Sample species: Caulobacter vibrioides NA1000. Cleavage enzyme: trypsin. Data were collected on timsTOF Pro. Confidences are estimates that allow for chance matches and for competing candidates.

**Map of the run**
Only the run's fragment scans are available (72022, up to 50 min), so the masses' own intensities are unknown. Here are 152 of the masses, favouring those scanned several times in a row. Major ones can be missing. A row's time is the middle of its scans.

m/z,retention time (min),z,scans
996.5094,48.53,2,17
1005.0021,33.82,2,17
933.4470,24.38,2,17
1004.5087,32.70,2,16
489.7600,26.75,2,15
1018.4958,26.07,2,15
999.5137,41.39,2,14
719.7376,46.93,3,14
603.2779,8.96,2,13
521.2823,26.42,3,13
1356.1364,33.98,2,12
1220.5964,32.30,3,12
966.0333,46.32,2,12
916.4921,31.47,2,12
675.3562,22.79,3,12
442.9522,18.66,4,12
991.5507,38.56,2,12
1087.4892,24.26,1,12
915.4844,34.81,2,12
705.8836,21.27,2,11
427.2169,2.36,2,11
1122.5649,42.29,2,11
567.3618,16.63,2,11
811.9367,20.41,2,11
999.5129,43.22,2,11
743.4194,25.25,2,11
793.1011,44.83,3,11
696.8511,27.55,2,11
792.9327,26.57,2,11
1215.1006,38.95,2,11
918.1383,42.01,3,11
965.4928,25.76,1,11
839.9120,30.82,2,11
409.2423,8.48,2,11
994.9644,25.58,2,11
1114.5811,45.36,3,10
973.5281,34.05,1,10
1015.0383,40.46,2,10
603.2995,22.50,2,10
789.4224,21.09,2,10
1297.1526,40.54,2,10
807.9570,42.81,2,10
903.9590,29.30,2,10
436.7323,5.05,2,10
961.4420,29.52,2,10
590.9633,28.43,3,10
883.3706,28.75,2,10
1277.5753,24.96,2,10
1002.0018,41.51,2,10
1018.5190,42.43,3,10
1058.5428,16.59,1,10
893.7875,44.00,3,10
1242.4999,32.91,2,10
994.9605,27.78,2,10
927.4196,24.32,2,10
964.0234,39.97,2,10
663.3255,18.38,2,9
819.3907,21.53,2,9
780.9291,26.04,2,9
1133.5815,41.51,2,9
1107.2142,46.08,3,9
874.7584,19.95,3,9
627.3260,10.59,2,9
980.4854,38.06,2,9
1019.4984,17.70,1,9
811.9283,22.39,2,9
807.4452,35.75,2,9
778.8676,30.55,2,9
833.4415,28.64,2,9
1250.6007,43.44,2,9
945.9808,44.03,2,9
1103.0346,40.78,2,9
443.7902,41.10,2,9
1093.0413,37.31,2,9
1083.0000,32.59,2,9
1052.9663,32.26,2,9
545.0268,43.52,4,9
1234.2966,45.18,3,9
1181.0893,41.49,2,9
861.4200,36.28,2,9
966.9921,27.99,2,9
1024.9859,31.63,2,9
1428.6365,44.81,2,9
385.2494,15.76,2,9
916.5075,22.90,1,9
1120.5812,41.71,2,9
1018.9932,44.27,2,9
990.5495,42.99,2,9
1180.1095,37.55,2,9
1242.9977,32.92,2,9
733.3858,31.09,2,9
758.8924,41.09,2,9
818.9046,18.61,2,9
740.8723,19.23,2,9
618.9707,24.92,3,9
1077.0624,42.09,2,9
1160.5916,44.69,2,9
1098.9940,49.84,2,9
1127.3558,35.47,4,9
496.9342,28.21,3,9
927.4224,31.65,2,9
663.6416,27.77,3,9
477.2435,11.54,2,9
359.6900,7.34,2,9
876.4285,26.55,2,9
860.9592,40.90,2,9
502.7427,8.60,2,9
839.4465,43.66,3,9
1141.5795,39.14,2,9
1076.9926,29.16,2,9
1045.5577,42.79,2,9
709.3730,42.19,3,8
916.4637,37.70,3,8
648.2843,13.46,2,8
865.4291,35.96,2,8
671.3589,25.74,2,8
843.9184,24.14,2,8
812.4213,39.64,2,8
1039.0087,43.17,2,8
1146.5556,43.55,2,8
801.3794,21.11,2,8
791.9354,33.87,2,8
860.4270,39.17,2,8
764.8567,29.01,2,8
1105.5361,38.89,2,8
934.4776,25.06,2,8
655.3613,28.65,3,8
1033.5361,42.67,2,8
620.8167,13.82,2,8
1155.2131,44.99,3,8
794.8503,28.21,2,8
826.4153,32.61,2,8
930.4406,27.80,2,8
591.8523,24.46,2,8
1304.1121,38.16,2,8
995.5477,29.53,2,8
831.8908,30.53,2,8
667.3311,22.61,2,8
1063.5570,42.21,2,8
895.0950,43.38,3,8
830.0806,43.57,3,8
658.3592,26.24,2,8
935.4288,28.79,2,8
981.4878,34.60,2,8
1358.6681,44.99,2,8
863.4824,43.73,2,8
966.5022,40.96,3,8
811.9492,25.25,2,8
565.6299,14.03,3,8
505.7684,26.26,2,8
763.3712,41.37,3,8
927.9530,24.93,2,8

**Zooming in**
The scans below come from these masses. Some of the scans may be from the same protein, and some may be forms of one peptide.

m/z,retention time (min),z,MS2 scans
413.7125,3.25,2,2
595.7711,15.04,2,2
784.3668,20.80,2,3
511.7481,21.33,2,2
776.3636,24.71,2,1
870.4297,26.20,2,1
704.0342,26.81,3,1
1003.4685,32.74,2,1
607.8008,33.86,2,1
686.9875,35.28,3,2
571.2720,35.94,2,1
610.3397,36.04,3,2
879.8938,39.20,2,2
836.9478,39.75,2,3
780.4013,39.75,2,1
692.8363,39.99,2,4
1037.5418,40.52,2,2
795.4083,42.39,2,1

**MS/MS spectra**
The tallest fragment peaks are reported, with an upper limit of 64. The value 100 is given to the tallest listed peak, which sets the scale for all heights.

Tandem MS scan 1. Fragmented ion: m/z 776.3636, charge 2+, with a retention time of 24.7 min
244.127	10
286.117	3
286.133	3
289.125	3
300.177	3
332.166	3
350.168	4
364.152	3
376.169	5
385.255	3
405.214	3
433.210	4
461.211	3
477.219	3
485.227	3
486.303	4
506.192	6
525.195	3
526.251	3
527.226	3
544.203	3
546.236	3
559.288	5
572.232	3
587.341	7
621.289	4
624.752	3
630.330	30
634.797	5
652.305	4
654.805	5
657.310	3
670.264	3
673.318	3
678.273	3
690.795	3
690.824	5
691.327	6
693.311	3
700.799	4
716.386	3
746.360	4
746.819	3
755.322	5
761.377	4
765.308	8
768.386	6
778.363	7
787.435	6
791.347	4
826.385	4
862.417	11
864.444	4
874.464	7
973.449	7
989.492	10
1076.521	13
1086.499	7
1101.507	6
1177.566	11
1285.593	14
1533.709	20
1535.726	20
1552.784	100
Peak assignments: y3+ 385.255, y4+ 486.303, y5+ 587.341, y6+ 716.386, y7+ 787.435, y8+ 874.464, y9+ 989.492, y10+ 1076.521, y11+ 1177.566, y12++ 654.805, b3+ 244.127, b7+ 678.273, b8+ 765.308
Shortlist:
#1 TAAMTSDSAETTPLR (prob. 0.90)
Source protein: Protoheme IX farnesyltransferase (coxE, A0A0H3CDA3)

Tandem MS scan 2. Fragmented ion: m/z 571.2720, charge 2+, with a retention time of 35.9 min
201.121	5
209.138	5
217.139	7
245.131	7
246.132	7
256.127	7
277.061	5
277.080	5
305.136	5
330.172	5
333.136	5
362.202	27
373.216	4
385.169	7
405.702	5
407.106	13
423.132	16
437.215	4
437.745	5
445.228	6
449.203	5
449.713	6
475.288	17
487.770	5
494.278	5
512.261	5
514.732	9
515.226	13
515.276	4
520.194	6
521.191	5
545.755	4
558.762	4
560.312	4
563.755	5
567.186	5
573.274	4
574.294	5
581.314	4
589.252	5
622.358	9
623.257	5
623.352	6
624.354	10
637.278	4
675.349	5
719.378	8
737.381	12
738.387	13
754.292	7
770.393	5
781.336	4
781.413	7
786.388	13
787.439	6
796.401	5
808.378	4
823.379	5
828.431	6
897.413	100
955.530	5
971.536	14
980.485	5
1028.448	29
Peak assignments: y4+ 362.202, y5+ 475.288, y6+ 622.358, y7+ 737.381, y8+ 897.413, y8++ 449.203, y9+ 1028.448, y9++ 514.732, b2+ 245.131, b4+ 520.194, y2-NH3+ 201.121, y7-H2O+ 719.378, a2+ 217.139, internal-MC(cam)D 407.106, internal-C(cam)DF 423.132
Shortlist:
#1 LMC(cam)DFLSGAK (prob. 0.99)
Source protein: Thioesterase superfamily protein (CCNA_03418, A0A0H3CBJ3)

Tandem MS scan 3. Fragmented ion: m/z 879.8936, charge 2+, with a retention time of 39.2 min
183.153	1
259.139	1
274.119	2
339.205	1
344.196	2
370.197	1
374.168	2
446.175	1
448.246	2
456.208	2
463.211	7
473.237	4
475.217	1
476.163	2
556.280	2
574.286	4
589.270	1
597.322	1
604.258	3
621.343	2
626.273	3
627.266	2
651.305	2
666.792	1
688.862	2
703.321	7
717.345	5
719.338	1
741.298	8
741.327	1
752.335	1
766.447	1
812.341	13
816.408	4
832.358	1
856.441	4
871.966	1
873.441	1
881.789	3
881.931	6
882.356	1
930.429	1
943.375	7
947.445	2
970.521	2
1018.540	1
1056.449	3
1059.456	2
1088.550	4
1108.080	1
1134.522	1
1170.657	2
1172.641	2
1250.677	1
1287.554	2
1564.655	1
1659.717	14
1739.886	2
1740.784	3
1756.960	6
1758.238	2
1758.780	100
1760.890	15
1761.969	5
Peak assignments: y4+ 463.211, y5+ 626.273, y6+ 741.298, y7+ 812.341, y8+ 943.375, y9+ 1056.449, y14+ 1659.717, b3+ 344.196, b4+ 473.237, b5+ 574.286, b6+ 703.321, b7+ 816.408, b8+ 947.445, y4-NH3+ 446.175, b5-H2O+ 556.280, p+ 1758.780, internal-PFE 374.168, internal-PFET 475.217, internal-PFETE 604.258, internal-PFETEL 717.345
Shortlist:
#1 VPFETELMADYGC(cam)AR (prob. 0.99)
Source protein: Histidine utilization repressor (CCNA_01013, A0A0H3C748)

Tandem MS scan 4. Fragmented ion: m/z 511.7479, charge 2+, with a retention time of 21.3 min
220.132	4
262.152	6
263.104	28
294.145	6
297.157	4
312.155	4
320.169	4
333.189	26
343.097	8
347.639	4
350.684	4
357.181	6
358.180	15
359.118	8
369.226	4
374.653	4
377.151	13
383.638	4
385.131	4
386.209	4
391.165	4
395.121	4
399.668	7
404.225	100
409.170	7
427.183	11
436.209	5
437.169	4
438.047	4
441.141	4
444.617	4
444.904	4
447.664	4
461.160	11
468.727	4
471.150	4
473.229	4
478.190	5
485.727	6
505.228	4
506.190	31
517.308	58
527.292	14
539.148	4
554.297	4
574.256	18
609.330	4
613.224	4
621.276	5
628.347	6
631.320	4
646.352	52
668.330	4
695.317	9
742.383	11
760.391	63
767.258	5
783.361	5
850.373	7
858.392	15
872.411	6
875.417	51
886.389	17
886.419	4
Peak assignments: y3+ 517.308, y5+ 760.391, y6+ 875.417, b2+ 263.104, b4+ 506.190, y5-H2O+ 742.383, y6-NH3+ 858.392
Shortlist:
#1 FDDQWRR (prob. 0.35)
#2 FDQDWRR (prob. 0.15)
Source protein: Uncharacterized protein (CCNA_01169, A0A0H3C7A3), if the peptide is right

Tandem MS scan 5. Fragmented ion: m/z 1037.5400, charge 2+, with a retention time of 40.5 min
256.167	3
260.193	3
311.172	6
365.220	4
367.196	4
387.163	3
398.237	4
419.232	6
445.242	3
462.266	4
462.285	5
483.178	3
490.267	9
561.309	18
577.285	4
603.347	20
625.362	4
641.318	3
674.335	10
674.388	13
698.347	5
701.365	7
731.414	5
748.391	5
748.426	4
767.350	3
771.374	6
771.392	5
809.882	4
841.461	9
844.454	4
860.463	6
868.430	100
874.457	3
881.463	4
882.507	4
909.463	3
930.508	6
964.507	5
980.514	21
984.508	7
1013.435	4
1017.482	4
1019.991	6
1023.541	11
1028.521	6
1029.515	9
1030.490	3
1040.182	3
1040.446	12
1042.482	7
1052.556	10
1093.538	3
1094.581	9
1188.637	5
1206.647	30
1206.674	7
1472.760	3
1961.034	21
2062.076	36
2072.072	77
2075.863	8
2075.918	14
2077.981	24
Peak assignments: y5+ 577.285, y6+ 674.335, y7+ 771.374, y8+ 868.430, y10+ 1052.556, y16++ 874.457, b3+ 256.167, b5+ 490.267, b6+ 603.347, b7+ 674.388, b8+ 731.414, b12+ 1206.647, y9-NH3+ 964.507, b9-H2O+ 841.461, b12-H2O+ 1188.637, p-H2O++ 1028.521, internal-AAYL 419.232, internal-YALP 445.242
Shortlist:
#1 LAAAYLAGQYALPPPAEMAR (prob. 0.99)
Source protein: Trimethylamine monooxygenase (CCNA_00813, A0A0H3C5L9)

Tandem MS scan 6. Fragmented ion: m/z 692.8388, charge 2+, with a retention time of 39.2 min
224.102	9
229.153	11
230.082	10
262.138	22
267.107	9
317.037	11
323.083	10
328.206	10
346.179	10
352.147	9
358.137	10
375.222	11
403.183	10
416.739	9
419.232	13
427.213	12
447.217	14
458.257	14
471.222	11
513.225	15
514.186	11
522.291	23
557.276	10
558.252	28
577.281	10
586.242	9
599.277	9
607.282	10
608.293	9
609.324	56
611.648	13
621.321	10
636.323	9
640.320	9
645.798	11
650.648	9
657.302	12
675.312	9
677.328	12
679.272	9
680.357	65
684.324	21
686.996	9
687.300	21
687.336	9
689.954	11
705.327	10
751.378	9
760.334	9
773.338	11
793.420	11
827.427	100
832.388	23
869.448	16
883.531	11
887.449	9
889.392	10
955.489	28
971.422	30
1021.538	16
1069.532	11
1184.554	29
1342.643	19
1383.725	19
Peak assignments: none made
Shortlist: none found

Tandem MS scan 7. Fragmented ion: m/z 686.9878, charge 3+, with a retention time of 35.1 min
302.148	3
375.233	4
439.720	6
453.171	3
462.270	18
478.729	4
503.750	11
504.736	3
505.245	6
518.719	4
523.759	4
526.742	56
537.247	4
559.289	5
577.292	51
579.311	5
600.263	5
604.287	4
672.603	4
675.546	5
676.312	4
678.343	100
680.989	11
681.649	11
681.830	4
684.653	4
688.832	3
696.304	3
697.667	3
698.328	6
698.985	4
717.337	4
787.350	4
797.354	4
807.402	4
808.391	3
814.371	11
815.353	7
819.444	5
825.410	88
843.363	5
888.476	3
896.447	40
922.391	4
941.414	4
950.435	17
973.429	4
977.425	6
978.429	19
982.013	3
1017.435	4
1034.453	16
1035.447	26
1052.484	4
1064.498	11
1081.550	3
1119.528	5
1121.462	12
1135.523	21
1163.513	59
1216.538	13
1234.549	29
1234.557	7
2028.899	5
Peak assignments: y3+ 375.233, y4+ 462.270, y5+ 577.292, y6+ 678.343, y7+ 825.410, y8+ 896.447, y18++ 973.429, b8+ 815.353, b9+ 978.429, b10+ 1035.447, b11+ 1163.513, b12+ 1234.549, y5-H2O+ 559.289, y7-H2O+ 807.402, y7-NH3+ 808.391, y8-H2O++ 439.720, y9-H2O++ 503.750, y10-NH3+ 1064.498, b8-H2O+ 797.354, b10-H2O+ 1017.435, b12-H2O+ 1216.538, a9+ 950.435, p-H2O+++ 680.989
Shortlist:
#1 IDFHGSTGYGQAFTDSISR (prob. 0.99)
Source protein: Acylamino-acid-releasing enzyme (CCNA_02065, A0A0H3C9P9)

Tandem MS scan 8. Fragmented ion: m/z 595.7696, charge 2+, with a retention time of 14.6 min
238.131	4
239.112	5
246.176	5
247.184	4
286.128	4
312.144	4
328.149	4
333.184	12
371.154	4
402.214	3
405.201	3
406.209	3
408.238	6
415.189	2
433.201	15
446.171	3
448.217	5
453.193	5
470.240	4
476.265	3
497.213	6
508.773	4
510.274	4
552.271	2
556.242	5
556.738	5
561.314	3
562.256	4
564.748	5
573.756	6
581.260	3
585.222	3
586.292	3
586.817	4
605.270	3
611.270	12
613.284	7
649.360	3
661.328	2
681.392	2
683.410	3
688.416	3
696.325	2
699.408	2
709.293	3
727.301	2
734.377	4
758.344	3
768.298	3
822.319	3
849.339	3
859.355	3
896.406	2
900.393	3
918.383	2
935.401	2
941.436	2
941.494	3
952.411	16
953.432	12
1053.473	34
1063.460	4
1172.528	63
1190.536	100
Peak assignments: y3+ 333.184, y4+ 448.217, y5+ 611.270, y6+ 758.344, y8+ 952.411, y9+ 1053.473, b2+ 239.112, b4+ 433.201, y6-NH3++ 371.154, y8-NH3+ 935.401, b4-H2O+ 415.189, b5-H2O+ 562.256
Shortlist:
#1 HTGHFYDSAR (prob. 0.99)
Source protein: Trimethylamine monooxygenase (CCNA_00813, A0A0H3C5L9)

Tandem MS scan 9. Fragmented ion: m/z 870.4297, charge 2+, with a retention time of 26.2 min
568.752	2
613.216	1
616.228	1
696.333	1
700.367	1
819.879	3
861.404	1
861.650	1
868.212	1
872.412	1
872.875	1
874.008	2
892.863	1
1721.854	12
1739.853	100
Peak assignments: y14++ 700.367, b10-NH3++ 568.752, b13-NH3++ 696.333, p+ 1739.853
Shortlist:
#1 QPDRDSPEEVALAAGGK (prob. 0.60)
Source protein: Histidine utilization repressor (CCNA_01013, A0A0H3C748), if the peptide is right

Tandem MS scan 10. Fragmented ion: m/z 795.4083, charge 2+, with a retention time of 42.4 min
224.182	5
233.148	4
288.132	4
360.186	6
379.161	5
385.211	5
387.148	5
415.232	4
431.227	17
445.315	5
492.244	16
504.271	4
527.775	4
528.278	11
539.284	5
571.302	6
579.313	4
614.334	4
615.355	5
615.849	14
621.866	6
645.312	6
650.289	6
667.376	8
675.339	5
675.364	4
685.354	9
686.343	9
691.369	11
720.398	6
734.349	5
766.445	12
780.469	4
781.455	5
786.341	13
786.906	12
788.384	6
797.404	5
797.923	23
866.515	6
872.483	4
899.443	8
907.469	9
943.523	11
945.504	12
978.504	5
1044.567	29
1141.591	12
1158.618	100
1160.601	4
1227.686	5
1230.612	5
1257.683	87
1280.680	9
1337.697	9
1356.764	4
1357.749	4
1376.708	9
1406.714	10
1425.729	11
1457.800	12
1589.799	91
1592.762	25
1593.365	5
Peak assignments: y8+ 786.341, y9+ 899.443, y12+ 1230.612, b3+ 360.186, b4+ 431.227, b6+ 691.369, b10++ 528.278, b12+ 1280.680, b13+ 1337.697, y11-H2O+ 1141.591, y11-H2O++ 571.302, b14-H2O+ 1406.714, p-NH3++ 786.906, p+ 1589.799
Shortlist:
#1 YPVAFLIHGGPQGSF (prob. 0.99)
Source protein: Acylamino-acid-releasing enzyme (CCNA_02065, A0A0H3C9P9)

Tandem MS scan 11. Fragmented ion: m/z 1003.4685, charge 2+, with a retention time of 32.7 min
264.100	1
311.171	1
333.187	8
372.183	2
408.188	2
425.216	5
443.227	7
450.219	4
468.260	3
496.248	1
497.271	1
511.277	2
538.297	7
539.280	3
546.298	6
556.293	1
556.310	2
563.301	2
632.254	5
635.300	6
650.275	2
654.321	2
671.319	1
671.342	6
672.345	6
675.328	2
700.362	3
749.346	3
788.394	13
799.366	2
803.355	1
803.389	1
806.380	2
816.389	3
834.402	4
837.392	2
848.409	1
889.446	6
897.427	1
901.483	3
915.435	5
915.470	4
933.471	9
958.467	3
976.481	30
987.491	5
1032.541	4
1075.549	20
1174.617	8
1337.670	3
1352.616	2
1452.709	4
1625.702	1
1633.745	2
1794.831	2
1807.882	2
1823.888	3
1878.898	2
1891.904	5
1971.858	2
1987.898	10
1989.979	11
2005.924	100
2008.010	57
Peak assignments: y4+ 450.219, y5+ 563.301, y6+ 700.362, y11+ 1352.616, y16+ 1794.831, b5+ 496.248, b7+ 654.321, y14-H2O++ 803.389, a5+ 468.260, p+ 2005.924
Shortlist:
#1 NPNGLSAC(cam)YESLHIDTSK (prob. 0.90)
Source protein: Trimethylamine monooxygenase (CCNA_00813, A0A0H3C5L9)

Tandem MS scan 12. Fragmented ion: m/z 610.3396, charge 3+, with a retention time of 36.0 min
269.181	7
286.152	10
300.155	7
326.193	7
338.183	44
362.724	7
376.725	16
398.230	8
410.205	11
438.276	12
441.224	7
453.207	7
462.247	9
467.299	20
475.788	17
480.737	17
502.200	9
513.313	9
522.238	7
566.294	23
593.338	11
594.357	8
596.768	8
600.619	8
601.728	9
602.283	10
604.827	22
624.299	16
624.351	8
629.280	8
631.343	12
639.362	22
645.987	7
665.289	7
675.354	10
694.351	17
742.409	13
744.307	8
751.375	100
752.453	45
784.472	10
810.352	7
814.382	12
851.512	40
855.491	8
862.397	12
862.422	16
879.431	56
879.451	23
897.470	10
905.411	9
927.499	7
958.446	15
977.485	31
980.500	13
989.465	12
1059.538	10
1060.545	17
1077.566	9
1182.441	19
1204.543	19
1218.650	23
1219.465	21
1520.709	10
Peak assignments: y2+ 338.183, y3+ 453.207, y4+ 566.294, y5+ 694.351, y6+ 751.375, y7+ 879.431, y9+ 1077.566, b2+ 286.152, b5+ 639.362, b6+ 752.453, b6++ 376.725, b7+ 851.512, b8++ 475.788, y7-NH3+ 862.397, y9-NH3+ 1060.545, internal-KPQL 467.299
Shortlist:
#1 WVKPQLVVQGQLDYR (prob. 0.99)
Source protein: Acylamino-acid-releasing enzyme (CCNA_02065, A0A0H3C9P9)

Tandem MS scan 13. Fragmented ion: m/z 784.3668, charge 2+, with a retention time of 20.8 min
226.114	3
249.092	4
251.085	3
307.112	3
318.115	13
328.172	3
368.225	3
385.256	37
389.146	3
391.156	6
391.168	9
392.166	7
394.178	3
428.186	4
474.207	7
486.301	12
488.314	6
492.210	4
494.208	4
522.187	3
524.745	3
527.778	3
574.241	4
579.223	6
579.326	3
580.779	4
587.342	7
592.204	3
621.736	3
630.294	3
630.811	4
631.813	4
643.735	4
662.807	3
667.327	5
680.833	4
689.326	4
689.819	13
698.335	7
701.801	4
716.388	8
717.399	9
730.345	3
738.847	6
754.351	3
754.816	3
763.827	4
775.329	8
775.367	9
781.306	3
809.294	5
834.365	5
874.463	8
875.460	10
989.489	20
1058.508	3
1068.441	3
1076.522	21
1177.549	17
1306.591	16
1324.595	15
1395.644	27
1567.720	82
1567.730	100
Against scan 1, this peptide measures about 16.01 Da heavier. Shared peaks include scan 1's y3+, y4+, y5+, y6+, y8+, y9+, y10+ and y11+. Shifted by that mass, divided by the ion's charge: scan 1's b8+ to 781.306, y12++ to 662.807.
Peak assignments: y3+ 385.256, y4+ 486.301, y5+ 587.342, y6+ 716.388, y8+ 874.463, y9+ 989.489, y10+ 1076.522, y11+ 1177.549, y12+ 1324.595, y12++ 662.807, y13+ 1395.644, y13++ 698.335, b4+ 391.168, b5+ 492.210, b8+ 781.306, y3-NH3+ 368.225, y10-H2O+ 1058.508, y11-NH3++ 580.779, y12-H2O+ 1306.591, y12-CH4SO++ 630.811, y13-H2O++ 689.326, y13-NH3++ 689.819, b3-H2O+ 226.114, b5-H2O+ 474.207, p-H2O++ 775.367, p+ 1567.730, internal-M(ox)T 249.092
Shortlist:
#1 TAAM(ox)TSDSAETTPLR (prob. 0.99)
Source protein: Protoheme IX farnesyltransferase (coxE, A0A0H3CDA3)

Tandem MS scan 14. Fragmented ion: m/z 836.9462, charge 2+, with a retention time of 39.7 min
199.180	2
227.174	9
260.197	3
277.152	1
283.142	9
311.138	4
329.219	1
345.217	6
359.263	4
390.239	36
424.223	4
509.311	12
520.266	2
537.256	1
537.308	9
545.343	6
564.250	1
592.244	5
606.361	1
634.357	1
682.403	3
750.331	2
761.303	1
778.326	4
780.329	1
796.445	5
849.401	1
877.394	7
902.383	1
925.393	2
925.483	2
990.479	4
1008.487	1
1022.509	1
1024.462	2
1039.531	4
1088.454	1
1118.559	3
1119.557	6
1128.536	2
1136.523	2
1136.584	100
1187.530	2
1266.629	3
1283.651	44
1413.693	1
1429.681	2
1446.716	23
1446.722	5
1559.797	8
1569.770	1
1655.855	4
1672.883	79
Peak assignments: y2+ 260.197, y3+ 359.263, y4+ 545.343, y5+ 682.403, y6+ 796.445, y7+ 925.483, y8+ 1039.531, y8++ 520.266, y9+ 1136.584, y10+ 1283.651, y11+ 1446.716, y12+ 1559.797, b2+ 227.174, b3+ 390.239, b4+ 537.308, b5+ 634.357, b9+ 1128.536, b11+ 1413.693, y8-NH3+ 1022.509, y9-NH3+ 1119.557, y10-NH3+ 1266.629, y11-NH3+ 1429.681, a2+ 199.180, a4+ 509.311, a5+ 606.361, p+ 1672.883, internal-LY 277.152, internal-YF-CO 283.142, internal-YF 311.138, internal-LYF 424.223, internal-NHWV 537.256, internal-PNENH 592.244, internal-PNENHW 778.326
Shortlist:
#1 LLYFPNENHWVLK (prob. 0.99)
Source protein: Acylamino-acid-releasing enzyme (CCNA_02065, A0A0H3C9P9)

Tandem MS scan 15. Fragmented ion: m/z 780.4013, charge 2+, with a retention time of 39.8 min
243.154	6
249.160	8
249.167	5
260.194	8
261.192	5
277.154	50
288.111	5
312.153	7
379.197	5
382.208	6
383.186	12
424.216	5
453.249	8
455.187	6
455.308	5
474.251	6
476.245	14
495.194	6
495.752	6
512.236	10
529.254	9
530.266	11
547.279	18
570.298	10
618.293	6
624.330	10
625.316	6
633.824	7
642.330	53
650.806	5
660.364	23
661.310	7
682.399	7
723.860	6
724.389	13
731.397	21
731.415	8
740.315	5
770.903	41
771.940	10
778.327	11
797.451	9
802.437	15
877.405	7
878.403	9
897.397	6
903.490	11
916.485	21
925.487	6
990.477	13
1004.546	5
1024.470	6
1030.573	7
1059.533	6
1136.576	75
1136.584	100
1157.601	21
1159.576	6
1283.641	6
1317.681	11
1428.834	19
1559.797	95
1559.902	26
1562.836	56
Compared with scan 14, the neutral mass is about 113.09 Da lighter. Shared peaks include scan 14's y2+, y5+, y7+, y9+ and y10+. Shifted by that mass: that scan's b3+ to 277.154 (b2+ here), b4+ to 424.216 (b3+ here).
Peak assignments: y2+ 260.194, y5+ 682.399, y7+ 925.487, y9+ 1136.584, y10+ 1283.641, y10++ 642.330, y11++ 723.860, b2+ 277.154, b3+ 424.216, b7+ 878.403, b10++ 650.806, y10-NH3++ 633.824, b5-NH3+ 618.293, a2+ 249.160, p+ 1559.797, internal-PNEN 455.187, internal-NENH 495.194, internal-PNENHW 778.327
Shortlist:
#1 LYFPNENHWVLK (prob. 0.99)
Source protein: Acylamino-acid-releasing enzyme (CCNA_02065, A0A0H3C9P9)

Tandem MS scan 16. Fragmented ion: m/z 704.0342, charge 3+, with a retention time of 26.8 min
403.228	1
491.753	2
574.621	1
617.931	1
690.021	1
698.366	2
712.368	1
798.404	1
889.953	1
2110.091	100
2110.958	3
Peak assignments: y5+ 403.228, b8++ 491.753, b16++ 889.953, p-NH3+++ 698.366, p+ 2110.091
Shortlist:
#1 TLRQPDRDSPEEVALAAGGK (prob. 0.60)
Source protein: Histidine utilization repressor (CCNA_01013, A0A0H3C748), if the peptide is right

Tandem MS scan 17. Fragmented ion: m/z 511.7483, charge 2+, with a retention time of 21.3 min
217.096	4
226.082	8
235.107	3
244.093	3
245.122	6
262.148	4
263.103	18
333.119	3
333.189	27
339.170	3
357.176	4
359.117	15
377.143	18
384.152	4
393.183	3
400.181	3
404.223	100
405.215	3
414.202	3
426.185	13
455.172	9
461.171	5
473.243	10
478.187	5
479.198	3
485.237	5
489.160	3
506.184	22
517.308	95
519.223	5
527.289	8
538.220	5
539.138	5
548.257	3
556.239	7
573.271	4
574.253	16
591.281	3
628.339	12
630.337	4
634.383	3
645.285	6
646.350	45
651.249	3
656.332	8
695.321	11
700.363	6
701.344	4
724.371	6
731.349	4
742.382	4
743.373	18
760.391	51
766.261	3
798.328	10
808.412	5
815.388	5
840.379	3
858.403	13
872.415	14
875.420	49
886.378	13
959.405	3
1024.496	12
Peak assignments: y3+ 517.308, y5+ 760.391, y6+ 875.420, b2+ 263.103, b4+ 506.184, y4-NH3+ 628.339, y5-H2O+ 742.382, y5-NH3+ 743.373, y6-NH3+ 858.403, b4-NH3+ 489.160, a2+ 235.107
Shortlist:
#1 FDDQWRR (prob. 0.55)
Source protein: Uncharacterized protein (CCNA_01169, A0A0H3C7A3), if the peptide is right

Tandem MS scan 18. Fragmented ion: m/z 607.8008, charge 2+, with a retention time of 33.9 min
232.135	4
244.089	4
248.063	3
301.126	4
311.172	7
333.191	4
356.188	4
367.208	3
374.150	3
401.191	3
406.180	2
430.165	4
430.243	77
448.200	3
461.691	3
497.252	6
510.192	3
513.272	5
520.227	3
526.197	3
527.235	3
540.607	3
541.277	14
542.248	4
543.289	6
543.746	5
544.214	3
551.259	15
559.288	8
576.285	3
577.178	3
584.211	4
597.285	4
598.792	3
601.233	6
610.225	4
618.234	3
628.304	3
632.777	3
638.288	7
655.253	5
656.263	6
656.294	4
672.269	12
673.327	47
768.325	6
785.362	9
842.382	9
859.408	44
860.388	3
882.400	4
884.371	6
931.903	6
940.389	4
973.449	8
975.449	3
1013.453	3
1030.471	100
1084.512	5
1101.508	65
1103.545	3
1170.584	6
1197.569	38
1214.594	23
Peak assignments: y2+ 333.191, y3+ 430.243, y4+ 559.288, y5+ 673.327, y6+ 859.408, y7+ 973.449, y8+ 1030.471, y9+ 1101.508, y9++ 551.259, b4+ 356.188, b7+ 785.362, b8+ 882.400, y4-H2O+ 541.277, y5-NH3+ 656.294, y6-NH3+ 842.382, y8-NH3+ 1013.453, y9-H2O++ 542.248, b7-NH3+ 768.325, p-H2O++ 598.792, p+ 1214.594, internal-NW 301.126, internal-NWNE 544.214
Shortlist:
#1 IAGNWNEPWK (prob. 0.99)
Source protein: Acylamino-acid-releasing enzyme (CCNA_02065, A0A0H3C9P9)

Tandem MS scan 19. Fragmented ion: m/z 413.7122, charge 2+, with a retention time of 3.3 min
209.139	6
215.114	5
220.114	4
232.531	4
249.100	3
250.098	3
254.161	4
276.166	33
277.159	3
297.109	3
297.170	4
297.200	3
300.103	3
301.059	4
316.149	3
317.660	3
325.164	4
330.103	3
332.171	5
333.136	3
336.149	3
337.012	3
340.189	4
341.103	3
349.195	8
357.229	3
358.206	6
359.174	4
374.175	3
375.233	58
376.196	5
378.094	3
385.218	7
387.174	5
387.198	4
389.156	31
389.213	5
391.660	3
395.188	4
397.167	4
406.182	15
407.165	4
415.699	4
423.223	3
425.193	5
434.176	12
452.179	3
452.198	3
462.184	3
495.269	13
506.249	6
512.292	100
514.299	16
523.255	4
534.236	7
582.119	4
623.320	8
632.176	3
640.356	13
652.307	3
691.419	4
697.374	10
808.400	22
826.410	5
Peak assignments: y2+ 276.166, y3+ 375.233, y4+ 512.292, y5+ 640.356, y6+ 697.374, y6++ 349.195, b6+ 652.307, y3-H2O+ 357.229, y3-NH3+ 358.206, y4-NH3+ 495.269, y5-NH3+ 623.320, y6-H2O++ 340.189, b4-H2O+ 434.176, b5-NH3+ 534.236
Shortlist:
#1 EGQHVTR (prob. 0.99)
Source protein: Histidine utilization repressor (CCNA_01013, A0A0H3C748)

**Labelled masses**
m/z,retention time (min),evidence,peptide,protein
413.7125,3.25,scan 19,EGQHVTR,Histidine utilization repressor (A0A0H3C748)
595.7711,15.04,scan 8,HTGHFYDSAR,Trimethylamine monooxygenase (A0A0H3C5L9)
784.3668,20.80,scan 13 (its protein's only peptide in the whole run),TAAM(ox)TSDSAETTPLR,coxE (rests on one peptide)
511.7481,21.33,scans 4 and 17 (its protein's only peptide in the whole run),FDDQWRR (uncertain),"Uncharacterized protein (A0A0H3C7A3), if the peptide is right (rests on one peptide)"
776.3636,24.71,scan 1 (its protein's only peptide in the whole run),TAAMTSDSAETTPLR,coxE (rests on one peptide)
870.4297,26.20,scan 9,QPDRDSPEEVALAAGGK (uncertain),"Histidine utilization repressor (A0A0H3C748), if the peptide is right"
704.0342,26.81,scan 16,TLRQPDRDSPEEVALAAGGK (uncertain),"Histidine utilization repressor (A0A0H3C748), if the peptide is right"
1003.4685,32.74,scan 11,NPNGLSAC(cam)YESLHIDTSK,Trimethylamine monooxygenase (A0A0H3C5L9)
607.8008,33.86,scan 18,IAGNWNEPWK,Acylamino-acid-releasing enzyme (A0A0H3C9P9)
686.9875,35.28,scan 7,IDFHGSTGYGQAFTDSISR,Acylamino-acid-releasing enzyme (A0A0H3C9P9)
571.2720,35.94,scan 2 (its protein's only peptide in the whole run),LMC(cam)DFLSGAK,Thioesterase superfamily protein (A0A0H3CBJ3) (rests on one peptide)
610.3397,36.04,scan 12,WVKPQLVVQGQLDYR,Acylamino-acid-releasing enzyme (A0A0H3C9P9)
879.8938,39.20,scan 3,VPFETELMADYGC(cam)AR,Histidine utilization repressor (A0A0H3C748)
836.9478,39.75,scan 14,LLYFPNENHWVLK,Acylamino-acid-releasing enzyme (A0A0H3C9P9)
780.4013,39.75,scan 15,LYFPNENHWVLK,Acylamino-acid-releasing enzyme (A0A0H3C9P9)
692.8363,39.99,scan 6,no label,-
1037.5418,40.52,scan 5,LAAAYLAGQYALPPPAEMAR,Trimethylamine monooxygenase (A0A0H3C5L9)
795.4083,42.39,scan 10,YPVAFLIHGGPQGSF,Acylamino-acid-releasing enzyme (A0A0H3C9P9)

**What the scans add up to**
- Scans 3 and 19: 2 peptides of Histidine utilization repressor (CCNA_01013, A0A0H3C748). These scans cover residues 28-42 and 209-215 of its 235 residues. Scans 9 and 16 may belong here too.
- Scans 5, 8 and 11: 3 peptides of Trimethylamine monooxygenase (CCNA_00813, A0A0H3C5L9). These scans cover residues 48-65, 375-394 and 403-412 of its 458 residues.
- Scans 7, 10, 12, 14, 15 and 18: 6 peptides of Acylamino-acid-releasing enzyme (CCNA_02065, A0A0H3C9P9). These scans cover residues 467-481, 504-522, 566-575, 626-640 and 662-674 of its 700 residues.